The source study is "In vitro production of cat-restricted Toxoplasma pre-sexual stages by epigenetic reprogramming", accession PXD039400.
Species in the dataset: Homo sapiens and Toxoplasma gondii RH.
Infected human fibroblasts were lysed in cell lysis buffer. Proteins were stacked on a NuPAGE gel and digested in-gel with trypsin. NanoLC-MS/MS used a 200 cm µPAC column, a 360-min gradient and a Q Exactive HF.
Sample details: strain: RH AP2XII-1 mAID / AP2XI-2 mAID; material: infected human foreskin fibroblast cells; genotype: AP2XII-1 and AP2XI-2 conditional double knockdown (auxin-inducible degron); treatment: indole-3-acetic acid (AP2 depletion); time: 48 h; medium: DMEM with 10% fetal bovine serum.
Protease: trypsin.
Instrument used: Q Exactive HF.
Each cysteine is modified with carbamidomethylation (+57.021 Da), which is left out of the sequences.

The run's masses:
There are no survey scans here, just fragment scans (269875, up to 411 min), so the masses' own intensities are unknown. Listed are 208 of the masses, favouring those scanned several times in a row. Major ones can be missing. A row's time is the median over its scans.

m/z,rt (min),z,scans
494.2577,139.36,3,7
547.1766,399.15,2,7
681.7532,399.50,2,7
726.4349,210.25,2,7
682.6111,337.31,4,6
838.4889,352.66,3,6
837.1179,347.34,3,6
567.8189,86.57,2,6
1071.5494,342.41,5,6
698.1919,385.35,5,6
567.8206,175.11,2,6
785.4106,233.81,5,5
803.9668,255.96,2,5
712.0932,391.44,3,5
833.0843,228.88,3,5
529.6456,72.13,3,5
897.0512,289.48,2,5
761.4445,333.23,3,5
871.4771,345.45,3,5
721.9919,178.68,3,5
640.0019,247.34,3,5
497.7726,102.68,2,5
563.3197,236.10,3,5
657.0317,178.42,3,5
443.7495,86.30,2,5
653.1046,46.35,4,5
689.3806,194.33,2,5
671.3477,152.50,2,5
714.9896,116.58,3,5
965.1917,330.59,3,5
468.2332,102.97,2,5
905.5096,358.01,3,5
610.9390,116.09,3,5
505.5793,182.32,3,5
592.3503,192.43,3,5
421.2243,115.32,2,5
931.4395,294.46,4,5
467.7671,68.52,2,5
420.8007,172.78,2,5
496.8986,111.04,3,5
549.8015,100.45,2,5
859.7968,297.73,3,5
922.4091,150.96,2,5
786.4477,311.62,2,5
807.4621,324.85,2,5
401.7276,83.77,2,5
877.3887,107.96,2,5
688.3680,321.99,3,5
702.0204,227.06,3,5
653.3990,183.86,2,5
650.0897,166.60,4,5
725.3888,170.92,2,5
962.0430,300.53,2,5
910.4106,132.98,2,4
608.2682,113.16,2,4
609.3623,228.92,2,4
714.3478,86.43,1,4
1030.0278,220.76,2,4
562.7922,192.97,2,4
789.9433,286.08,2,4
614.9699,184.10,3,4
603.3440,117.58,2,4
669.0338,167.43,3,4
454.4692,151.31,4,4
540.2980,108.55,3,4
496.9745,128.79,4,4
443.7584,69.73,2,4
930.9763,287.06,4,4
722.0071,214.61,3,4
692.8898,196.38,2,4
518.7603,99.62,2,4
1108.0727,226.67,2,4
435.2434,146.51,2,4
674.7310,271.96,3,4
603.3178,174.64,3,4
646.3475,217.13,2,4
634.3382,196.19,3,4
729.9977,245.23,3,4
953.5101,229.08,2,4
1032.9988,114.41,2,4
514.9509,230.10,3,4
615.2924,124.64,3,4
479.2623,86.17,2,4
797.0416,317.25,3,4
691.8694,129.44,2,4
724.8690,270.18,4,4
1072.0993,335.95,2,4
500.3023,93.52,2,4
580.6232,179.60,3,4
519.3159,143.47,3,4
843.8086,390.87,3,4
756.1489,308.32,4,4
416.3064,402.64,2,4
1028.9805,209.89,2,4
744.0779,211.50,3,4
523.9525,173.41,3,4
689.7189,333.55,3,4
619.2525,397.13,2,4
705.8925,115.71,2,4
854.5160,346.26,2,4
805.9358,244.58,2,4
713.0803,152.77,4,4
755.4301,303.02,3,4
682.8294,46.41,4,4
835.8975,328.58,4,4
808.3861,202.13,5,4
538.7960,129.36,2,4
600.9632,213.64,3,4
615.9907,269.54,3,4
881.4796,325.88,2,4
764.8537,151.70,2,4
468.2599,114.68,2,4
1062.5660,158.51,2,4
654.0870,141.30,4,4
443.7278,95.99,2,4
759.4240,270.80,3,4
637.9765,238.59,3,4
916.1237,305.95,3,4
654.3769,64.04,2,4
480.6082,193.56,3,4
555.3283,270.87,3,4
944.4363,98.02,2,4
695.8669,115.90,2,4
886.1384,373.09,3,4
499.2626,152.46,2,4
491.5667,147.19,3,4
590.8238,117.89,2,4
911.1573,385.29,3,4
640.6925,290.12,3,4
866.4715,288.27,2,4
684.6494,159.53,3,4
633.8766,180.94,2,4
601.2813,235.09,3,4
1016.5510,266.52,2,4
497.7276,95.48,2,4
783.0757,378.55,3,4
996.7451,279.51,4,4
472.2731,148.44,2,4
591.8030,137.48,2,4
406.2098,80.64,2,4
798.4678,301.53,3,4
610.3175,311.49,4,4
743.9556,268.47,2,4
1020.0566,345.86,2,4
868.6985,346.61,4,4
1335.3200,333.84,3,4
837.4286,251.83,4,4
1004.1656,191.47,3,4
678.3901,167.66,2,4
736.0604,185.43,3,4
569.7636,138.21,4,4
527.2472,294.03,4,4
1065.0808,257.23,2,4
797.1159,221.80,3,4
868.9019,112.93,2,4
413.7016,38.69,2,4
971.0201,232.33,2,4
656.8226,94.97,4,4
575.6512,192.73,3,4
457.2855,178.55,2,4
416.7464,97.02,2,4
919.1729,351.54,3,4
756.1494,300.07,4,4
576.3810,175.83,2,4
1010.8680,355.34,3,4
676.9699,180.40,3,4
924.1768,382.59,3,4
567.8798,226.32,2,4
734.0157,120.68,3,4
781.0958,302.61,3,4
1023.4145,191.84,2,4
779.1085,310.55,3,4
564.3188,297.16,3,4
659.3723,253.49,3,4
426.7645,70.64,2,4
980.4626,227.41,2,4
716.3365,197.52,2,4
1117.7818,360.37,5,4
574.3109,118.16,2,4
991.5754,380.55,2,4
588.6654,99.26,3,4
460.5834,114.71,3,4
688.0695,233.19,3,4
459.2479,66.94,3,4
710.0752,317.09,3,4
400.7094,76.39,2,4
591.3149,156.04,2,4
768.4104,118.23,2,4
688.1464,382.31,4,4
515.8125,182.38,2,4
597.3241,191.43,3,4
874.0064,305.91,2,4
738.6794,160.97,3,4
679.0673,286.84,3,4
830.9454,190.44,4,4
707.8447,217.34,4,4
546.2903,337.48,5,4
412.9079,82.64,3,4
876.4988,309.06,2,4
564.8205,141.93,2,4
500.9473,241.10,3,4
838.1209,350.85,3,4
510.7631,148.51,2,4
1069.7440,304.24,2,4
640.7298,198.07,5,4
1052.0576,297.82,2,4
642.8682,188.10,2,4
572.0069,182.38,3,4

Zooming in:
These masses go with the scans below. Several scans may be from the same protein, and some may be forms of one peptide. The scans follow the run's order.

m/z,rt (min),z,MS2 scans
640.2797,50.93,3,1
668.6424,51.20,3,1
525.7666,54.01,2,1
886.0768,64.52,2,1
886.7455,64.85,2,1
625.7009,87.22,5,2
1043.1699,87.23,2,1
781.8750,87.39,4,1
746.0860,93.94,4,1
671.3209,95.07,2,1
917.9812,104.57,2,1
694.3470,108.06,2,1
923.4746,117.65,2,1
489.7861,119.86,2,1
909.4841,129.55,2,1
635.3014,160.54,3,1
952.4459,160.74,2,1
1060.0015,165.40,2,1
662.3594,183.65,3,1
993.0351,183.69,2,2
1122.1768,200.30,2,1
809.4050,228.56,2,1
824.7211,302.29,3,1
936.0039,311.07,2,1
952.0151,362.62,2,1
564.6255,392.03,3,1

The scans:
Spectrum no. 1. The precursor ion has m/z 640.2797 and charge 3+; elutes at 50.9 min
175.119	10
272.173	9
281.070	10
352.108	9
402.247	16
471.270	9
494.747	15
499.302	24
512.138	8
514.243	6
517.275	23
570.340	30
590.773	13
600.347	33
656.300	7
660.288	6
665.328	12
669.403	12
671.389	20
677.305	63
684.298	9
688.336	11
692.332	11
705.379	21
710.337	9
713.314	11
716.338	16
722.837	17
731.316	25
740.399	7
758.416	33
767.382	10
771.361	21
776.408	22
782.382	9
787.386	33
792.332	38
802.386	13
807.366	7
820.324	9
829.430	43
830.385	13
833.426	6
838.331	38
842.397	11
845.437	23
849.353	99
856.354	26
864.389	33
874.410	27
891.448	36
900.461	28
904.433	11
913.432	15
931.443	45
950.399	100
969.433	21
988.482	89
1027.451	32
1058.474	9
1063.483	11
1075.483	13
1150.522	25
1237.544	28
Peak assignments:
175.119: y1+ +R
402.247: y3+ +LN
517.275: y4+ +D
677.305: y5+ +C
792.332: y6+ +D
849.353: y7+ +G
950.399: y8+ +T
1063.483: y9+ +I
1150.522: y10+ +S
1237.544: y11+ +S
731.316: y13++ +SH
856.354: b9+
969.433: b10+ +I
660.288: y5-NH3+
807.366: y15-H2O++
838.331: b9-H2O+
Best match: GDDAVSHSSITGDCDLNR
Match confidence: almost certain, 99%
Source protein: IMC-associated protein 1 (BN1205_031940, B9QGN3, Toxoplasma gondii)

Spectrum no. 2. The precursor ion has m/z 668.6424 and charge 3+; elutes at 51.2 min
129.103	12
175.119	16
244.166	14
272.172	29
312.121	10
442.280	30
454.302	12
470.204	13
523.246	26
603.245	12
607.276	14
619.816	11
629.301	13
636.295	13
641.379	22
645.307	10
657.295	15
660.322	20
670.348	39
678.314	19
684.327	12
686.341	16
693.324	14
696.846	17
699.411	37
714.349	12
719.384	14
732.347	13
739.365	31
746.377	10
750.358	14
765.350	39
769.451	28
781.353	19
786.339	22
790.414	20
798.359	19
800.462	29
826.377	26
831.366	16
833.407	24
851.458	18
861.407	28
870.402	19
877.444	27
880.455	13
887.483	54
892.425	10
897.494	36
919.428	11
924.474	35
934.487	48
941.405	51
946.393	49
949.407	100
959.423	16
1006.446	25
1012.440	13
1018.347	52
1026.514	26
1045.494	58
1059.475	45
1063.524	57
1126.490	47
Peak assignments:
244.166: y2+ +PK
454.302: y4+ +PL
699.411: y7+ +SAS
800.462: y8+ +T
887.483: y9+ +S
1018.347: b9+
129.103: y1-H2O+
750.358: y15-NH3++
Best match: EKDDDDQGDVSTSASPLPK
Match confidence: highly likely, 90%
Source protein: Apical cap protein 1 (BN1205_095600, B9PK14, Toxoplasma gondii)

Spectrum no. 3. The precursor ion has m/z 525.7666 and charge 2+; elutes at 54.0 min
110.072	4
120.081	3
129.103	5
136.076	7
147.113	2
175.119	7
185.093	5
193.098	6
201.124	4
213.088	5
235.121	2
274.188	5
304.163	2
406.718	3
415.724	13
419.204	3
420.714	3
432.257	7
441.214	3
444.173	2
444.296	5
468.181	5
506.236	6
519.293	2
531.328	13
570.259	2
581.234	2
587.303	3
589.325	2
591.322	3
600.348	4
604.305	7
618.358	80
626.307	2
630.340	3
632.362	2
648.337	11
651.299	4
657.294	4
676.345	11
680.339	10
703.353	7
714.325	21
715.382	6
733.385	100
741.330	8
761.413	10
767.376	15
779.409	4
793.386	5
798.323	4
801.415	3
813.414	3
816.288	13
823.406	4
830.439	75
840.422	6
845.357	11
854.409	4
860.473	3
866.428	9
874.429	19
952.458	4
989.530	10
Peak assignments:
175.119: y1+ +R
444.296: y4+ +GVL
531.328: y5+ +S
618.358: y6+ +S
733.385: y7+ +D
830.439: y8+ +P
415.724: y8++
600.348: y6-H2O+
715.382: y7-H2O+
813.414: y8-NH3+
406.718: y8-H2O++
193.098: a2+
185.093: internal PD-CO
213.088: internal PD
444.173: internal PDSSG
136.076: imm Y
Best match: GYPDSSGVLR
Match confidence: almost certain, 99%
Source protein: Apical cap protein 1 (BN1205_095600, B9PK14, Toxoplasma gondii)

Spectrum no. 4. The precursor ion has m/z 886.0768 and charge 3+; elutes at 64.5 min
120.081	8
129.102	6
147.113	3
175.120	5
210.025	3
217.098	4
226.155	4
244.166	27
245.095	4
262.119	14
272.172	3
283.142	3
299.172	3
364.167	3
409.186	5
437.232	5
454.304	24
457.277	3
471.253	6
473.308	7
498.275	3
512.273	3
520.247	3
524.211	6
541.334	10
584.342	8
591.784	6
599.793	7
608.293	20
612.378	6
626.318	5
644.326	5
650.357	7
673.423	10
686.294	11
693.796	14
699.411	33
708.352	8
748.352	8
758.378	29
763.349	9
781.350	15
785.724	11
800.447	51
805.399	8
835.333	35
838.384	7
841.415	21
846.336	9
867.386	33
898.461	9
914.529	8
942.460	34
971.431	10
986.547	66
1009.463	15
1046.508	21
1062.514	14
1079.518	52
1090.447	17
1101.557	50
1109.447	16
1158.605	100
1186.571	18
Peak assignments:
147.113: y1+ +K
244.166: y2+ +P
454.304: y4+ +PL
541.334: y5+ +S
612.378: y6+ +A
699.411: y7+ +S
800.447: y8+ +T
986.547: y10+ +VS
1101.557: y11+ +D
1158.605: y12+ +G
262.119: b2+ +FN
409.186: b3+ +F
524.211: b4+ +D
781.350: b6+ +KE
835.333: b14++
129.102: y1-H2O+
226.155: y2-H2O+
245.095: b2-NH3+
763.349: b6-H2O+
120.081: imm F
Best match: FNFDKEKDDDDQGDVSTSASPLPK at M+1
Match confidence: almost certain, 98%
Source protein: Apical cap protein 1 (BN1205_095600, B9PK14, Toxoplasma gondii)

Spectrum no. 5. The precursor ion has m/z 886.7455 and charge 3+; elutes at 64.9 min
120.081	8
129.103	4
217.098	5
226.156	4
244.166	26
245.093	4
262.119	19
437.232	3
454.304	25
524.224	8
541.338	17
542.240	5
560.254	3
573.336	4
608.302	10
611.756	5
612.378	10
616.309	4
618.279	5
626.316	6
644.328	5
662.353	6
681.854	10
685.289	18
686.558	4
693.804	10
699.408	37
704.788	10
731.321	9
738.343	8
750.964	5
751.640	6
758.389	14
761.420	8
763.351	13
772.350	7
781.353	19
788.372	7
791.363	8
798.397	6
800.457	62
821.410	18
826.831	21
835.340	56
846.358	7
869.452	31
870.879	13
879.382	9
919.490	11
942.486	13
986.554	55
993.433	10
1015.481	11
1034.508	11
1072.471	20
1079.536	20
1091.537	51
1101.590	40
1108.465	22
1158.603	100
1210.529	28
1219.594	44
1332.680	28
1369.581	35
Peak assignments:
244.166: y2+ +PK
454.304: y4+ +PL
541.338: y5+ +S
612.378: y6+ +A
699.408: y7+ +S
800.457: y8+ +T
986.554: y10+ +VS
1101.590: y11+ +D
1158.603: y12+ +G
262.119: b2+ +FN
524.224: b4+ +FD
781.353: b6+ +KE
1369.581: b11+
685.289: b11++
835.340: b14++ +QGD
129.103: y1-H2O+
226.156: y2-H2O+
245.093: b2-NH3+
763.351: b6-H2O+
826.831: b14-NH3++
120.081: imm F
Best match: FNFDKEKDDDDQGDVSTSASPLPK at M+3
Match confidence: almost certain, 98%
Source protein: Apical cap protein 1 (BN1205_095600, B9PK14, Toxoplasma gondii)

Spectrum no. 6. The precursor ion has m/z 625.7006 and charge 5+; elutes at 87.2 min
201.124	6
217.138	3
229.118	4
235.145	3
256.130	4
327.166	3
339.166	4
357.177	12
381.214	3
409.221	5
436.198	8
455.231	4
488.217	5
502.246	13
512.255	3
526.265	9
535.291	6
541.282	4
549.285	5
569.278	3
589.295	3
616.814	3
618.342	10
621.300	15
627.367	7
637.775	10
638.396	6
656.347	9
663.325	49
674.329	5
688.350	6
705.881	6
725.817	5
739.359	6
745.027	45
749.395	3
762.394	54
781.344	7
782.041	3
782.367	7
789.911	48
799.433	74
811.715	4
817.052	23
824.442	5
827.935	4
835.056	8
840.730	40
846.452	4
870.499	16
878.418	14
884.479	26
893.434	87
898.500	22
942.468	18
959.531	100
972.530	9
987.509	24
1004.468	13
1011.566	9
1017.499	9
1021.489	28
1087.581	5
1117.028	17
Peak assignments:
409.221: y3+ +FSR
621.300: y5+ +PD
749.395: y6+ +K
959.531: y8+ +PI
1087.581: y9+ +Q
656.347: y11++ +SH
705.881: y12++ +V
942.468: y17++
674.329: y18+++ +H
1117.028: y20++ +PD
745.027: y20+++
817.052: y22+++ +SE
840.730: y23+++ +A
878.418: y24+++ +I
535.291: y9-H2O++
256.130: b3-H2O+
Best match: SSVSMIASEPDHDDGSVVSHQPIKPDFSR
Match confidence: highly likely, 90%
Source protein: Apical cap protein 1 (BN1205_095600, B9PK14, Toxoplasma gondii)

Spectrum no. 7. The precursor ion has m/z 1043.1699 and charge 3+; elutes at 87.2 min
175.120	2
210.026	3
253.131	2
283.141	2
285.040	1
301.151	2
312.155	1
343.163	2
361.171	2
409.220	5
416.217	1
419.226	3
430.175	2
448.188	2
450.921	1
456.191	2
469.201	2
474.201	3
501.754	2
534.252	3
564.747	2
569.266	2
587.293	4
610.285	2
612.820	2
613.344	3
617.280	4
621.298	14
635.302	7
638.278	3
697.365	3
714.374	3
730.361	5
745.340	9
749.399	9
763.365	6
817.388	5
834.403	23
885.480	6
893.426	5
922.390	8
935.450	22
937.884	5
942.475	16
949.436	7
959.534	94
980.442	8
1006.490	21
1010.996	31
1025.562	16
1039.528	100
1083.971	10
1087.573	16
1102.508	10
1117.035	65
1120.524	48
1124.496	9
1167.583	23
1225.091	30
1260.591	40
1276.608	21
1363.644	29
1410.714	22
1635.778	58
Peak assignments:
175.120: y1+ +R
409.220: y3+ +FS
621.298: y5+ +PD
749.399: y6+ +K
959.534: y8+ +PI
1087.573: y9+ +Q
612.820: y10++ +H
942.475: y17++
1010.996: y18++ +H
1117.035: y20++ +PD
1225.091: y22++ +SE
1260.591: y23++ +A
361.171: b4+
763.365: b8+
697.365: y12-NH3++
343.163: b4-H2O+
474.201: b5-H2O+
587.293: b6-H2O+
Best match: SSVSMIASEPDHDDGSVVSHQPIKPDFSR at M+3
Match confidence: almost certain, 99%
Source protein: Apical cap protein 1 (BN1205_095600, B9PK14, Toxoplasma gondii)

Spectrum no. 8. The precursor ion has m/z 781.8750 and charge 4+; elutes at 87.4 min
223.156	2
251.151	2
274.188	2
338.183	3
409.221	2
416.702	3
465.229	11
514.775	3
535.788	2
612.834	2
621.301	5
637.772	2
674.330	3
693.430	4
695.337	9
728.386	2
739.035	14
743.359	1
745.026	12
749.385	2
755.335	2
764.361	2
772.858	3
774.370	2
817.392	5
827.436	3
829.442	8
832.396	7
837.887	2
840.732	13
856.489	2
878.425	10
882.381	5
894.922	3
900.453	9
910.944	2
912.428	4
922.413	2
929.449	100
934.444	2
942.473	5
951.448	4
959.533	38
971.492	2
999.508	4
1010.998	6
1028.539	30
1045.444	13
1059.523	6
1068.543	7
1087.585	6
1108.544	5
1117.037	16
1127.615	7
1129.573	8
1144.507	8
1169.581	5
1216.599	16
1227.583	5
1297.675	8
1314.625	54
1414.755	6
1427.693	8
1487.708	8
Same neutral mass as scan 6, in a different charge state and at about the same time. Shared peaks include that scan's y8+, y9+, y17++, y18+++, y20++, y20+++, y23+++ and y24+++.
Peak assignments:
409.221: y3+ +FSR
621.301: y5+ +PD
749.385: y6+ +K
959.533: y8+ +PI
1087.585: y9+ +Q
612.834: y10++ +H
827.436: y15++
942.473: y17++ +DD
1010.998: y18++ +H
674.330: y18+++
1117.037: y20++ +PD
745.026: y20+++
840.732: y23+++ +ASE
878.425: y24+++ +I
535.788: y9-NH3++
Best match: SSVSMIASEPDHDDGSVVSHQPIKPDFSR
Match confidence: highly likely, 90%
Source protein: Apical cap protein 1 (BN1205_095600, B9PK14, Toxoplasma gondii)
Apparently also in the isolation window: KPPTVVAYGDVSTVPHYEEVR, 3+, precursor 781.74. Ions: y2+ 274.188, b7+ 693.430, y5+ 695.337, y6+ 832.396, b8+ 856.489, y7+ 929.449, b10+ 1028.539, b11+ 1127.615, y9+ 1129.573, y10+ 1216.599, b14+ 1414.755, y13+ 1487.708

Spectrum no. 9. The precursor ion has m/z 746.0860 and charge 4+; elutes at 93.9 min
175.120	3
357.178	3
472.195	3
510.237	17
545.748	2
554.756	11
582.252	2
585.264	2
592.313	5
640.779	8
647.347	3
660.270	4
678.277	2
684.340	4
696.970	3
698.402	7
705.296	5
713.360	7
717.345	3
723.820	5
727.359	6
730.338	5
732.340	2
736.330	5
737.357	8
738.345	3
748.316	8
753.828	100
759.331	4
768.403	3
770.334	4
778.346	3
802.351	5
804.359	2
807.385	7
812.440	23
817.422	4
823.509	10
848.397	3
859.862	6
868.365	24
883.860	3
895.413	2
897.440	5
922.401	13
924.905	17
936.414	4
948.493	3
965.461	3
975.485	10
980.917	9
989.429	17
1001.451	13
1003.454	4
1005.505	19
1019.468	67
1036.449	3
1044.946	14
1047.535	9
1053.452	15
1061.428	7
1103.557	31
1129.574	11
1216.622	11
Peak assignments:
175.120: y1+ +R
554.756: y8++
640.779: y10++ +GD
705.296: y11++ +E
753.828: y12++ +P
868.365: y14++ +ND
924.905: y15++ +I
989.429: y16++ +E
1053.452: y17++ +Q
678.277: b7+
936.414: b25+++
1003.454: y7-H2O+
545.748: y8-H2O++
980.917: y16-NH3++
1044.946: y17-NH3++
660.270: b7-H2O+
759.331: b8-H2O+
357.178: internal VQE
Best match: ESSVSMGVVQEINDPEGDSHWHDRDR
Match confidence: highly likely, 90%
Source protein: Apical cap protein 1 (BN1205_095600, B9PK14, Toxoplasma gondii)

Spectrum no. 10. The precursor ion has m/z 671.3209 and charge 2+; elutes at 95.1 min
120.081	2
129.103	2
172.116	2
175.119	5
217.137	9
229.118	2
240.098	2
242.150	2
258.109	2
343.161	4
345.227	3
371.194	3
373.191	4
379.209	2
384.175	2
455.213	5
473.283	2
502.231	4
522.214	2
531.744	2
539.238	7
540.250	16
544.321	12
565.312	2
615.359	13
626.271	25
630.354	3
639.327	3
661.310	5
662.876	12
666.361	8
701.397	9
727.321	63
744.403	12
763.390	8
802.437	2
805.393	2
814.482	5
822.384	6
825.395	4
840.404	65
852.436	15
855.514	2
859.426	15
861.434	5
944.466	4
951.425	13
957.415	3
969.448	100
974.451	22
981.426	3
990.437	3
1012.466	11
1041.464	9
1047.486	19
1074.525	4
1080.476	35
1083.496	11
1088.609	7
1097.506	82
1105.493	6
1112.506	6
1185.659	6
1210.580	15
Peak assignments:
175.119: y1+ +R
379.209: y3+ +GF
539.238: y4+ +C
626.271: y5+ +S
727.321: y6+ +T
840.404: y7+ +L
969.448: y8+ +E
1097.506: y9+ +Q
1210.580: y10+ +L
373.191: b3+ +MLQ
502.231: b4+ +E
522.214: y4-NH3+
1080.476: y9-NH3+
540.250: y9-H2O++
217.137: a2+
240.098: internal QE-H2O
242.150: internal LQ
258.109: internal QE
371.194: internal LQE
120.081: imm F
Best match: MLQELTSCGFR
Match confidence: almost certain, 99%
Source protein: Apical cap protein 1 (BN1205_095600, B9PK14, Toxoplasma gondii)

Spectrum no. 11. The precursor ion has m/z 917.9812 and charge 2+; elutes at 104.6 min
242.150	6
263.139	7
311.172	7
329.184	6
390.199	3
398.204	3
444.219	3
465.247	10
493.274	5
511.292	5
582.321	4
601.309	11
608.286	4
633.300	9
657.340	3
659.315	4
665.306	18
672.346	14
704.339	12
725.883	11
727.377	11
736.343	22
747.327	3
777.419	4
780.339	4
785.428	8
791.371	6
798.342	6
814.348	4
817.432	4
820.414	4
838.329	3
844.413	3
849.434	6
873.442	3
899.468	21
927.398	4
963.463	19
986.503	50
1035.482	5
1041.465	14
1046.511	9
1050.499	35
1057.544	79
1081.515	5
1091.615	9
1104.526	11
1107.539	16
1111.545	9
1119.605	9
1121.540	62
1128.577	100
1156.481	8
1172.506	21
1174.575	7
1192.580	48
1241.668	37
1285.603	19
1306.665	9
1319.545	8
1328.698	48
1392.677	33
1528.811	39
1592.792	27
Peak assignments:
608.286: y5+
665.306: y6+ +G
736.343: y7+ +A
849.434: y8+ +L
963.463: y9+ +N
1050.499: y10+ +S
1121.540: y11+ +A
1192.580: y12+ +A
1392.677: y14+ +SL
1592.792: y16+ +SL
242.150: b2+ +IQ
329.184: b3+ +S
601.309: y6-CH4SO+
672.346: y7-CH4SO+
785.428: y8-CH4SO+
899.468: y9-CH4SO+
986.503: y10-CH4SO+
1057.544: y11-CH4SO+
1104.526: y11-NH3+
1128.577: y12-CH4SO+
1174.575: y12-H2O+
1241.668: y13-CH4SO+
1328.698: y14-CH4SO+
1528.811: y16-CH4SO+
311.172: b3-H2O+
511.292: b5-H2O+
Best match: IQSLSLAASNLAGGTM[+15.9949]QR at M+1
Match confidence: almost certain, 99%
Source protein: Apical cap protein 1 (BN1205_095600, B9PK14, Toxoplasma gondii)

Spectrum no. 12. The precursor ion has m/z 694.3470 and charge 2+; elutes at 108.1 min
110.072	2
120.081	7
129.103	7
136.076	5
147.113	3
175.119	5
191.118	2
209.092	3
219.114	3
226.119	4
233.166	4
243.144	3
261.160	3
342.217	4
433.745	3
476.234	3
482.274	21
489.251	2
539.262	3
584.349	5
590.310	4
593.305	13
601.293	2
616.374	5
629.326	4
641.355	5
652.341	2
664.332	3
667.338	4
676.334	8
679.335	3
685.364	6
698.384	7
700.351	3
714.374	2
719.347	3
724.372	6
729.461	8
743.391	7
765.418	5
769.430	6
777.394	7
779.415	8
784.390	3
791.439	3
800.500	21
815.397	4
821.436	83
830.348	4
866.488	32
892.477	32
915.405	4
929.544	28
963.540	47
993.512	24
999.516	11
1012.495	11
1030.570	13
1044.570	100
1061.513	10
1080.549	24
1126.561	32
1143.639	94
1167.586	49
Peak assignments:
175.119: y1+ +R
724.372: y6+
821.436: y7+ +P
892.477: y8+ +A
993.512: y9+ +T
1080.549: y10+ +S
1167.586: y11+ +S
219.114: b2+ +FA
191.118: a2+
489.251: internal PMFI
120.081: imm F
Best match: FASSTAPMFITGR at M+2
Match confidence: highly likely, 90%
Source protein: Nucleoside-triphosphatase 2 (NTP1, Q27895, Toxoplasma gondii)

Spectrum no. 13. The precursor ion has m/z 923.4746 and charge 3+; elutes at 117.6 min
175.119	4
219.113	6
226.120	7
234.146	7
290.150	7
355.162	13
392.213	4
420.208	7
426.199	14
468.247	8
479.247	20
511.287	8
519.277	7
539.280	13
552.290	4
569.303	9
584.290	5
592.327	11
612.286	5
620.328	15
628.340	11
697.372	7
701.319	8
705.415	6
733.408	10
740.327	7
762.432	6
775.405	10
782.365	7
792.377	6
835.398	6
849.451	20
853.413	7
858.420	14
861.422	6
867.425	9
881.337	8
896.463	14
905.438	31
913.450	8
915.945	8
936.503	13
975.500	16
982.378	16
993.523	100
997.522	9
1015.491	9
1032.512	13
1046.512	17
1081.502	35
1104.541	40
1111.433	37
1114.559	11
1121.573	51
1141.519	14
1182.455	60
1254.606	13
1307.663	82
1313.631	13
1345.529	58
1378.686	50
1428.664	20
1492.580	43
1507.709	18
Peak assignments: nothing assigned
Best match: unknown
Part of the spectrum fits: LPQEAWQGSSGLLSSASK, 2+, precursor 923.47. Ions: y2+ 234.146, y4+ 392.213, b4+ 468.247, y5+ 479.247, b5+ 539.280, y6+ 592.327, y7+ 705.415, y8+ 762.432, y10+ 936.503, y11+ 993.523, y12+ 1121.573, b12+ 1254.606, y13+ 1307.663

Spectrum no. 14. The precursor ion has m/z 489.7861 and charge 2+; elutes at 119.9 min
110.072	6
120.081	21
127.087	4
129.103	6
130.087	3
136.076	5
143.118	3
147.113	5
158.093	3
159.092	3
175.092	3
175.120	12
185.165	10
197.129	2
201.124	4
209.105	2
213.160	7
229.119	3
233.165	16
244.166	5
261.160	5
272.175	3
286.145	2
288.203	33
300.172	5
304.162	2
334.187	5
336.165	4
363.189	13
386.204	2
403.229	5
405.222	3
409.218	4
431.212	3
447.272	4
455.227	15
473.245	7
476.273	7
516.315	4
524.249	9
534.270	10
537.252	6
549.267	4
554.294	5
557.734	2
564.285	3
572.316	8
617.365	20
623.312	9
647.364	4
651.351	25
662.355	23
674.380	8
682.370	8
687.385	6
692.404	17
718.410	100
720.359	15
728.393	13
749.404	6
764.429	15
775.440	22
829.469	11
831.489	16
Peak assignments:
175.120: y1+ +R
288.203: y2+ +L
403.229: y3+ +D
516.315: y4+ +I
617.365: y5+ +T
718.410: y6+ +T
831.489: y7+ +L
261.160: b2+ +FL
158.093: y1-NH3+
386.204: y3-NH3+
233.165: a2+
431.212: internal TTID
120.081: imm F
Best match: FLTTIDLR
Match confidence: almost certain, 99%
Source protein: IMC-associated protein 1 (BN1205_031940, B9QGN3, Toxoplasma gondii)
Apparently also in the isolation window: AMLWLSEK, 2+, precursor 489.26. Ions: y1+ 147.113, y3+ 363.189, y4+ 476.273, y5+ 662.355, y6+ 775.440

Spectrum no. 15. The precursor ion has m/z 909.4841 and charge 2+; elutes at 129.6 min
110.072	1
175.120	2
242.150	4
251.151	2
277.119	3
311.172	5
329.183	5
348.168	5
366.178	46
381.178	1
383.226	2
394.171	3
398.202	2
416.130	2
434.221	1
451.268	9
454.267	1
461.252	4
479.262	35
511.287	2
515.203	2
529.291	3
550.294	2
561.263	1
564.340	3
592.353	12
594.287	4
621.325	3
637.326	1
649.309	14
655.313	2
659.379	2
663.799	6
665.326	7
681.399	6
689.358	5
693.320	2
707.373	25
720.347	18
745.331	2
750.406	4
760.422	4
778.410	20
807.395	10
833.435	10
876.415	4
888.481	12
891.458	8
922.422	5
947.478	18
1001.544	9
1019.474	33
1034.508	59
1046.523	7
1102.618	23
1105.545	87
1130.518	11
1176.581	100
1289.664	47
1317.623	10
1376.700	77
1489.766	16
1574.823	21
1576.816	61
Peak assignments:
175.120: y1+ +R
434.221: y3+ +MQ
649.309: y6+ +GGT
720.347: y7+ +A
833.435: y8+ +L
947.478: y9+ +N
1034.508: y10+ +S
1105.545: y11+ +A
1176.581: y12+ +A
1289.664: y13+ +L
1376.700: y14+ +S
1576.816: y16+ +SL
242.150: b2+ +IQ
329.183: b3+ +S
311.172: b3-H2O+
511.287: b5-H2O+
Best match: IQSLSLAASNLAGGTMQR
Match confidence: almost certain, 99%
Source protein: Apical cap protein 1 (BN1205_095600, B9PK14, Toxoplasma gondii)

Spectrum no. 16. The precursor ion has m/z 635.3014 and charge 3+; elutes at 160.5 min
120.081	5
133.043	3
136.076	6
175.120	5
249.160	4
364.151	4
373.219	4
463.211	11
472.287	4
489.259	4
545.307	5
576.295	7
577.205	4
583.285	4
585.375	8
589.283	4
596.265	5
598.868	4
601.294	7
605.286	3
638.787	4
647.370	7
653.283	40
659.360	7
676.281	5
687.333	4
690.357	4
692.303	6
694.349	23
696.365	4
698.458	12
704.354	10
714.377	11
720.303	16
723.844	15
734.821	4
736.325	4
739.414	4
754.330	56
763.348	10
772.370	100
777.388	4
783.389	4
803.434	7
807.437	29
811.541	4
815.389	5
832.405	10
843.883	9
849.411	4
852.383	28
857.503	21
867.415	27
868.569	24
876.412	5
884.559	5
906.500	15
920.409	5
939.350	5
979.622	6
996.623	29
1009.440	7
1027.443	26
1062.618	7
Peak assignments:
175.120: y1+ +R
596.265: y4+ +FCN
653.283: y5+ +G
754.330: y6+ +T
867.415: y7+ +L
1027.443: y8+ +C
601.294: b7+
714.377: b8+ +L
736.325: y6-H2O+
849.411: y7-H2O+
1009.440: y8-H2O+
583.285: b7-H2O+
696.365: b8-H2O+
120.081: imm F
133.043: imm C(cam)
136.076: imm Y
Best match: TAQASAALYCLTGFCNR
Match confidence: almost certain, 99%
Source protein: Apical cap protein 1 (BN1205_095600, B9PK14, Toxoplasma gondii)

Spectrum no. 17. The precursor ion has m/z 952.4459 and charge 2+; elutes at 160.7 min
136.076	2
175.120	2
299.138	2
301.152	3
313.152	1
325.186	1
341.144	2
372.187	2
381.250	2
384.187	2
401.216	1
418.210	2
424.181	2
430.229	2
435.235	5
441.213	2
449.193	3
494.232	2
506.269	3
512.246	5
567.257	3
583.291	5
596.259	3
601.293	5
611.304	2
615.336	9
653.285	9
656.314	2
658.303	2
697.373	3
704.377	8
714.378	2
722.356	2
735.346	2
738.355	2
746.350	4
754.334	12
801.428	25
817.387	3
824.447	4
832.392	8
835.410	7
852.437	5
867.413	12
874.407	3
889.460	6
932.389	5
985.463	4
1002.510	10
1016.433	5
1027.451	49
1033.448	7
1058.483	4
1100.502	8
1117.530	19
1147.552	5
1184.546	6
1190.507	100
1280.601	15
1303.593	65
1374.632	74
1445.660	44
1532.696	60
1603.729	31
The same neutral mass as scan 16, in a different charge state and at about the same time. Recurring here: that scan's b7+, b8+, y1+, y4+, y5+, y6+, y7+ and y8+.
Peak assignments:
175.120: y1+ +R
449.193: y3+ +CN
596.259: y4+ +F
653.285: y5+ +G
754.334: y6+ +T
867.413: y7+ +L
1027.451: y8+ +C
1190.507: y9+ +Y
1303.593: y10+ +L
1374.632: y11+ +A
1445.660: y12+ +A
1532.696: y13+ +S
1603.729: y14+ +A
301.152: b3+ +TAQ
372.187: b4+ +A
601.293: b7+ +SAA
714.378: b8+ +L
441.213: b5-H2O+
512.246: b6-H2O+
583.291: b7-H2O+
136.076: imm Y
Best match: TAQASAALYCLTGFCNR
Match confidence: almost certain, 99%
Source protein: Apical cap protein 1 (BN1205_095600, B9PK14, Toxoplasma gondii)

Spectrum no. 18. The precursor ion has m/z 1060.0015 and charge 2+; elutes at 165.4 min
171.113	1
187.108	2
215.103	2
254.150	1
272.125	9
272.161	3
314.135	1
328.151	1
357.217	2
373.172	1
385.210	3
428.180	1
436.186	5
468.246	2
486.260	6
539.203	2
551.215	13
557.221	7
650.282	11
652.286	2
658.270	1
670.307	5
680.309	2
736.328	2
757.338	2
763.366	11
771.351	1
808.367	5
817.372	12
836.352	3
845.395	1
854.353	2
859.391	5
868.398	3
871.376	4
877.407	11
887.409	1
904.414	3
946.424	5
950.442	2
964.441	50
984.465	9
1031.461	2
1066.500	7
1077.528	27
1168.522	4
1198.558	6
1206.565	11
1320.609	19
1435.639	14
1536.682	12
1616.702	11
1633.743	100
Peak assignments:
436.186: y3+ +CEK
551.215: y4+ +D
650.282: y5+ +V
763.366: y6+ +L
877.407: y7+ +N
964.441: y8+ +S
1077.528: y9+ +I
1206.565: y10+ +E
1320.609: y11+ +N
1435.639: y12+ +D
1536.682: y13+ +T
1633.743: y14+ +P
817.372: y14++
215.103: b2+ +DV
272.125: b3+ +G
385.210: b4+ +L
486.260: b5+ +T
859.391: y7-H2O+
946.424: y8-H2O+
1616.702: y14-NH3+
808.367: y14-H2O++
468.246: b5-H2O+
187.108: a2+
171.113: internal GL
254.150: internal GLT-H2O
272.161: internal GLT
314.135: internal PTD
428.180: internal PTDN
557.221: internal PTDNE
670.307: internal PTDNEI
Best match: DVGLTPTDNEISNLVDCEK
Match confidence: almost certain, 99%
Source protein: Apical cap protein 1 (BN1205_095600, B9PK14, Toxoplasma gondii)

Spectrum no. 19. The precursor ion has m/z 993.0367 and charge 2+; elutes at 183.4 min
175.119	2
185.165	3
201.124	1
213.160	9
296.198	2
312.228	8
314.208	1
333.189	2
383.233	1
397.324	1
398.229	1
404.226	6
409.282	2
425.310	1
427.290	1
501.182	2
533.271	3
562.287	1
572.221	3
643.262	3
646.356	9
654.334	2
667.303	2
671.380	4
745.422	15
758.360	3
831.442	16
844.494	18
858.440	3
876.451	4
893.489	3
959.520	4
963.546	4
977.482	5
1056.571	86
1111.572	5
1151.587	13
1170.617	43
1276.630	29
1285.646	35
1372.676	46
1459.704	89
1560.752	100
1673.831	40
Peak assignments:
175.119: y1+ +R
333.189: y3+ +AS
404.226: y4+ +A
533.271: y5+ +E
646.356: y6+ +L
745.422: y7+ +V
844.494: y8+ +V
959.520: y9+ +D
1056.571: y10+ +P
1170.617: y11+ +N
1285.646: y12+ +D
1372.676: y13+ +S
1459.704: y14+ +S
1560.752: y15+ +T
1673.831: y16+ +L
213.160: b2+ +VL
312.228: b3+ +V
425.310: b4+ +L
185.165: a2+
296.198: internal VLT-H2O
314.208: internal VLT
427.290: internal LVLT
Best match: VLVLTSSDNPDVVLEAASR
Match confidence: almost certain, 99%
Source protein: IMC-associated protein 1 (BN1205_031940, B9QGN3, Toxoplasma gondii)

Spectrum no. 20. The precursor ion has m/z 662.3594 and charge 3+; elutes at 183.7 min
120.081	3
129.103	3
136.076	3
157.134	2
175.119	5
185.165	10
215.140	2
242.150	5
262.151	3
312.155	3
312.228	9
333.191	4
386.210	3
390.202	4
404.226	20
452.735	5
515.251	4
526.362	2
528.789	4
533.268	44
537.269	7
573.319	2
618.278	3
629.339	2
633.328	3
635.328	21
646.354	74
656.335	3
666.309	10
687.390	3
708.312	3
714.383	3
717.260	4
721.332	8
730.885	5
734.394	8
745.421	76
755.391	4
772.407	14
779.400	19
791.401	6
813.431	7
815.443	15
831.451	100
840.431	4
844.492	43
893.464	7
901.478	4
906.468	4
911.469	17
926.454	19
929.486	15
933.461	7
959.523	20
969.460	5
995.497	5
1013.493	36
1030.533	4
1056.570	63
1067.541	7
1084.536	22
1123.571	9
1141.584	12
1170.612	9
Same neutral mass as scan 19, at another charge and at about the same time. Recurring here: scan 19's y4+, y5+, y6+, y7+, y8+, y9+, y10+ and y11+.
Peak assignments:
175.119: y1+ +R
262.151: y2+ +S
333.191: y3+ +A
404.226: y4+ +A
533.268: y5+ +E
646.354: y6+ +L
745.421: y7+ +V
844.492: y8+ +V
959.523: y9+ +D
1056.570: y10+ +P
528.789: y10++
1170.612: y11+ +N
629.339: y18+++
312.228: b3+ +VLV
526.362: b5+ +LT
815.443: b8+ +SSD
929.486: b9+ +N
1141.584: b11+ +PD
386.210: y4-H2O+
515.251: y5-H2O+
1123.571: b11-H2O+
185.165: a2+
215.140: internal LT
312.155: internal PDV
Best match: VLVLTSSDNPDVVLEAASR
Match confidence: almost certain, 99%
Source protein: IMC-associated protein 1 (BN1205_031940, B9QGN3, Toxoplasma gondii)
Apparently also in the isolation window: AGLASFIEFQDK, 2+, precursor 663.34. Ions: b3+ 242.150, y3+ 390.202, y4+ 537.269, y5+ 666.309, y6+ 779.400, y8+ 1013.493, y9+ 1084.536

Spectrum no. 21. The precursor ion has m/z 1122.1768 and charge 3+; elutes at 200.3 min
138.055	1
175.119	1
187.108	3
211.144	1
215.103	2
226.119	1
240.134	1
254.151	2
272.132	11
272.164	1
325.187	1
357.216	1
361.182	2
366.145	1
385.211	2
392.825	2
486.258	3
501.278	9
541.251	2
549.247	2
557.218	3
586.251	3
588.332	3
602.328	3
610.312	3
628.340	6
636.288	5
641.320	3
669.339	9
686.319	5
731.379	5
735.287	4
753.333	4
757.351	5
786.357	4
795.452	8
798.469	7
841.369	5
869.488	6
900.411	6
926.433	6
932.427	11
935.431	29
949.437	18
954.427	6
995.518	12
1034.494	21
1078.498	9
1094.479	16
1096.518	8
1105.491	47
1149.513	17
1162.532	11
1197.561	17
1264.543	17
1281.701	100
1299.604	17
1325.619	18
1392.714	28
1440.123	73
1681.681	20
Peak assignments:
175.119: y1+ +R
501.278: y5+
602.328: y6+ +T
731.379: y7+ +E
949.437: y8+ +W[+31.9898]
1078.498: y9+ +E
1149.513: y10+ +A
1264.543: y11+ +D
1681.681: y14+ +CEK
841.369: y14++
1105.491: y19++
1440.123: y25++
215.103: b2+ +DV
385.211: b4+ +GL
486.258: b5+ +T
932.427: y8-NH3+
187.108: a2+
357.216: a4+
254.151: internal GLT-H2O
272.164: internal GLT
557.218: internal PTDNE
Best match: DVGLTPTDNEISNLVDCEKDAEW[+31.9898]ETPTAGR
Match confidence: about even, 40%
Source protein: Apical cap protein 1 (BN1205_095600, B9PK14, Toxoplasma gondii), if the peptide is right

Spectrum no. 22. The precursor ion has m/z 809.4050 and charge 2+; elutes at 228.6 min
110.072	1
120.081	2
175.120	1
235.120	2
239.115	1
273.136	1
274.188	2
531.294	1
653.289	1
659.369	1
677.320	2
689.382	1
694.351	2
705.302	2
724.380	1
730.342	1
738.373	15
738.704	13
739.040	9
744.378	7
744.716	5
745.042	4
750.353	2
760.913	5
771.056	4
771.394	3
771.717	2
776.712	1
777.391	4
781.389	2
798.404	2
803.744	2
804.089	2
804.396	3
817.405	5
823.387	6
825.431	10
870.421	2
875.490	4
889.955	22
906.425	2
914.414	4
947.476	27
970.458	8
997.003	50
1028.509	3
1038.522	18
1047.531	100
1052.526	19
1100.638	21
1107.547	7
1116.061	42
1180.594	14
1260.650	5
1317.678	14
Peak assignments: nothing assigned
Best match: unassigned

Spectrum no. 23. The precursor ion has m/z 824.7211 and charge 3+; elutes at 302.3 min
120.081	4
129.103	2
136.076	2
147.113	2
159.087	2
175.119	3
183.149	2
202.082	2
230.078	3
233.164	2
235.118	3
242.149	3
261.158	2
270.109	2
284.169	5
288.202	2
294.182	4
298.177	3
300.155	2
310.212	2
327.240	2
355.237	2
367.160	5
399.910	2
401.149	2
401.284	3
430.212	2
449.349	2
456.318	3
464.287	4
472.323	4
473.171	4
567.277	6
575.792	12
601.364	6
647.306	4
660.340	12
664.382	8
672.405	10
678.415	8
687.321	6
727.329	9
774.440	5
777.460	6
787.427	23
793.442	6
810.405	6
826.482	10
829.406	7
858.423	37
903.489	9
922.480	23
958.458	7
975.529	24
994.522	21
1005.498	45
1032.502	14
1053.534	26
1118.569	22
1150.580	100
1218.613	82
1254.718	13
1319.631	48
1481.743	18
Peak assignments:
147.113: y1+ +K
294.182: y2+ +F
464.287: y4+ +GI
678.415: y6+ +LT
793.442: y7+ +D
922.480: y8+ +E
1053.534: y9+ +M
1150.580: y10+ +P
575.792: y10++
1481.743: y13+ +MSL
858.423: y15++ +PH
230.078: b2+ +ND
129.103: y1-H2O+
567.277: y10-NH3++
202.082: a2+
298.177: internal SPL
473.171: internal PMED
120.081: imm F
Best match: NDDDSPLPHMSLPMEDLTGIFK
Match confidence: almost certain, 99%
Source protein: IMC-associated protein 1 (BN1205_031940, B9QGN3, Toxoplasma gondii)

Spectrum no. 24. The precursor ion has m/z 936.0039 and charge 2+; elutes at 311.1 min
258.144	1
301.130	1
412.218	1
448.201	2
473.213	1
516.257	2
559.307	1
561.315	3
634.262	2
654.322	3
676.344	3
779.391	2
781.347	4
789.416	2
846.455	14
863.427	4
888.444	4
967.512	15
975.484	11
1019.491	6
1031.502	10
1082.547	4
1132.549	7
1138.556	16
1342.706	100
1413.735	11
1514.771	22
Peak assignments:
888.444: y8+
1019.491: y9+ +M
1132.549: y10+ +L
1342.706: y12+ +PL
1413.735: y13+ +A
1514.771: y14+ +T
258.144: b3+ +SGL
Best match: SGLVTAPLLMAALEEEAR
Match confidence: highly likely, 90%
Source protein: Polyprenyl synthetase superfamily protein (TGVEG_269430, V4ZSC7, Toxoplasma gondii)

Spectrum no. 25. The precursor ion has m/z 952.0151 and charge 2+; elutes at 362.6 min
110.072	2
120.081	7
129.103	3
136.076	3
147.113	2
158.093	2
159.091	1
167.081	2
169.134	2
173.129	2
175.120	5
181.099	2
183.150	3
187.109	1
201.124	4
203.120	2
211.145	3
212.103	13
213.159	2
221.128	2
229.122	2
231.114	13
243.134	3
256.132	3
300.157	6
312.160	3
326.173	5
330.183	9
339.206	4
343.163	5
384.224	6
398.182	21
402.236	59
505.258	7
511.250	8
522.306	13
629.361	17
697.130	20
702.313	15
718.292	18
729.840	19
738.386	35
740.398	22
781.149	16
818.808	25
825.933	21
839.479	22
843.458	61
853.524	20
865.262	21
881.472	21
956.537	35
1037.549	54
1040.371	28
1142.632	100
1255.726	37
Peak assignments: nothing assigned
Best match: unidentified

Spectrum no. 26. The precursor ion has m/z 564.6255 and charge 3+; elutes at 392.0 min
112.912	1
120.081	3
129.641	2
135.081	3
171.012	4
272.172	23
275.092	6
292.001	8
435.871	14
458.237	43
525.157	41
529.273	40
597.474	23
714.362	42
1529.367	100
Peak assignments:
714.362: b6+
Best match: TYHLAQGCLGSAASKK
Match confidence: about even, 60%
Source protein: C3H1-type domain-containing protein (TGVEG_312970, A0A125YWC5, Toxoplasma gondii), if the peptide is right

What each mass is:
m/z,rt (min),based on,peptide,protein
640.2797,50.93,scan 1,GDDAVSHSSITGDCDLNR,IMC-associated protein 1 (B9QGN3)
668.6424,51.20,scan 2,EKDDDDQGDVSTSASPLPK,Apical cap protein 1 (B9PK14)
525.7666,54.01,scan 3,GYPDSSGVLR,Apical cap protein 1 (B9PK14)
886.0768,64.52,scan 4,FNFDKEKDDDDQGDVSTSASPLPK at M+1,Apical cap protein 1 (B9PK14)
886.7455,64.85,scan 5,FNFDKEKDDDDQGDVSTSASPLPK at M+3,Apical cap protein 1 (B9PK14)
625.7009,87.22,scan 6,SSVSMIASEPDHDDGSVVSHQPIKPDFSR,Apical cap protein 1 (B9PK14)
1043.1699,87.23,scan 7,SSVSMIASEPDHDDGSVVSHQPIKPDFSR at M+3,Apical cap protein 1 (B9PK14)
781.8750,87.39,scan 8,SSVSMIASEPDHDDGSVVSHQPIKPDFSR,Apical cap protein 1 (B9PK14)
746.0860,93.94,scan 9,ESSVSMGVVQEINDPEGDSHWHDRDR,Apical cap protein 1 (B9PK14)
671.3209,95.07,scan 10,MLQELTSCGFR,Apical cap protein 1 (B9PK14)
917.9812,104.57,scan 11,IQSLSLAASNLAGGTM[+15.9949]QR at M+1,Apical cap protein 1 (B9PK14)
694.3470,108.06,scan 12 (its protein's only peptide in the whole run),FASSTAPMFITGR at M+2,NTP1 (rests on one peptide)
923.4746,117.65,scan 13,unassigned,-
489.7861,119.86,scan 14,FLTTIDLR,IMC-associated protein 1 (B9QGN3)
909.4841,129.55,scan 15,IQSLSLAASNLAGGTMQR,Apical cap protein 1 (B9PK14)
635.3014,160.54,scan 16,TAQASAALYCLTGFCNR,Apical cap protein 1 (B9PK14)
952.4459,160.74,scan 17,TAQASAALYCLTGFCNR,Apical cap protein 1 (B9PK14)
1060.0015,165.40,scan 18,DVGLTPTDNEISNLVDCEK,Apical cap protein 1 (B9PK14)
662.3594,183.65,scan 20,VLVLTSSDNPDVVLEAASR,IMC-associated protein 1 (B9QGN3)
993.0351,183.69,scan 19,VLVLTSSDNPDVVLEAASR,IMC-associated protein 1 (B9QGN3)
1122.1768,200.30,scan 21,DVGLTPTDNEISNLVDCEKDAEW[+31.9898]ETPTAGR (only a guess),"Apical cap protein 1 (B9PK14), if the peptide is right"
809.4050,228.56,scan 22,unassigned,-
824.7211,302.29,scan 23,NDDDSPLPHMSLPMEDLTGIFK,IMC-associated protein 1 (B9QGN3)
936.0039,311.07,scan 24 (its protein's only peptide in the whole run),SGLVTAPLLMAALEEEAR,Polyprenyl synthetase superfamily protein (V4ZSC7) (rests on one peptide)
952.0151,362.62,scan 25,unassigned,-
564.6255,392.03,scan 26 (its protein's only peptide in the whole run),TYHLAQGCLGSAASKK (uncertain),"C3H1-type domain-containing protein (A0A125YWC5), if the peptide is right (rests on one peptide)"

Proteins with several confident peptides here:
- Scans 1, 14, 19, 20 and 23: 4 peptides of IMC-associated protein 1 (BN1205_031940, B9QGN3, Toxoplasma gondii). These scans cover residues 222-288 of its 314 residues.
- Scans 2, 3, 4, 5, 6, 7, 8, 9, 10, 11, 15, 16, 17 and 18: 9 peptides of Apical cap protein 1 (BN1205_095600, B9PK14, Toxoplasma gondii). These scans cover residues 38-48, 63-107, 115-133, 151-179, 191-214 and 264-289 of its 386 residues. Scan 21 may belong here too.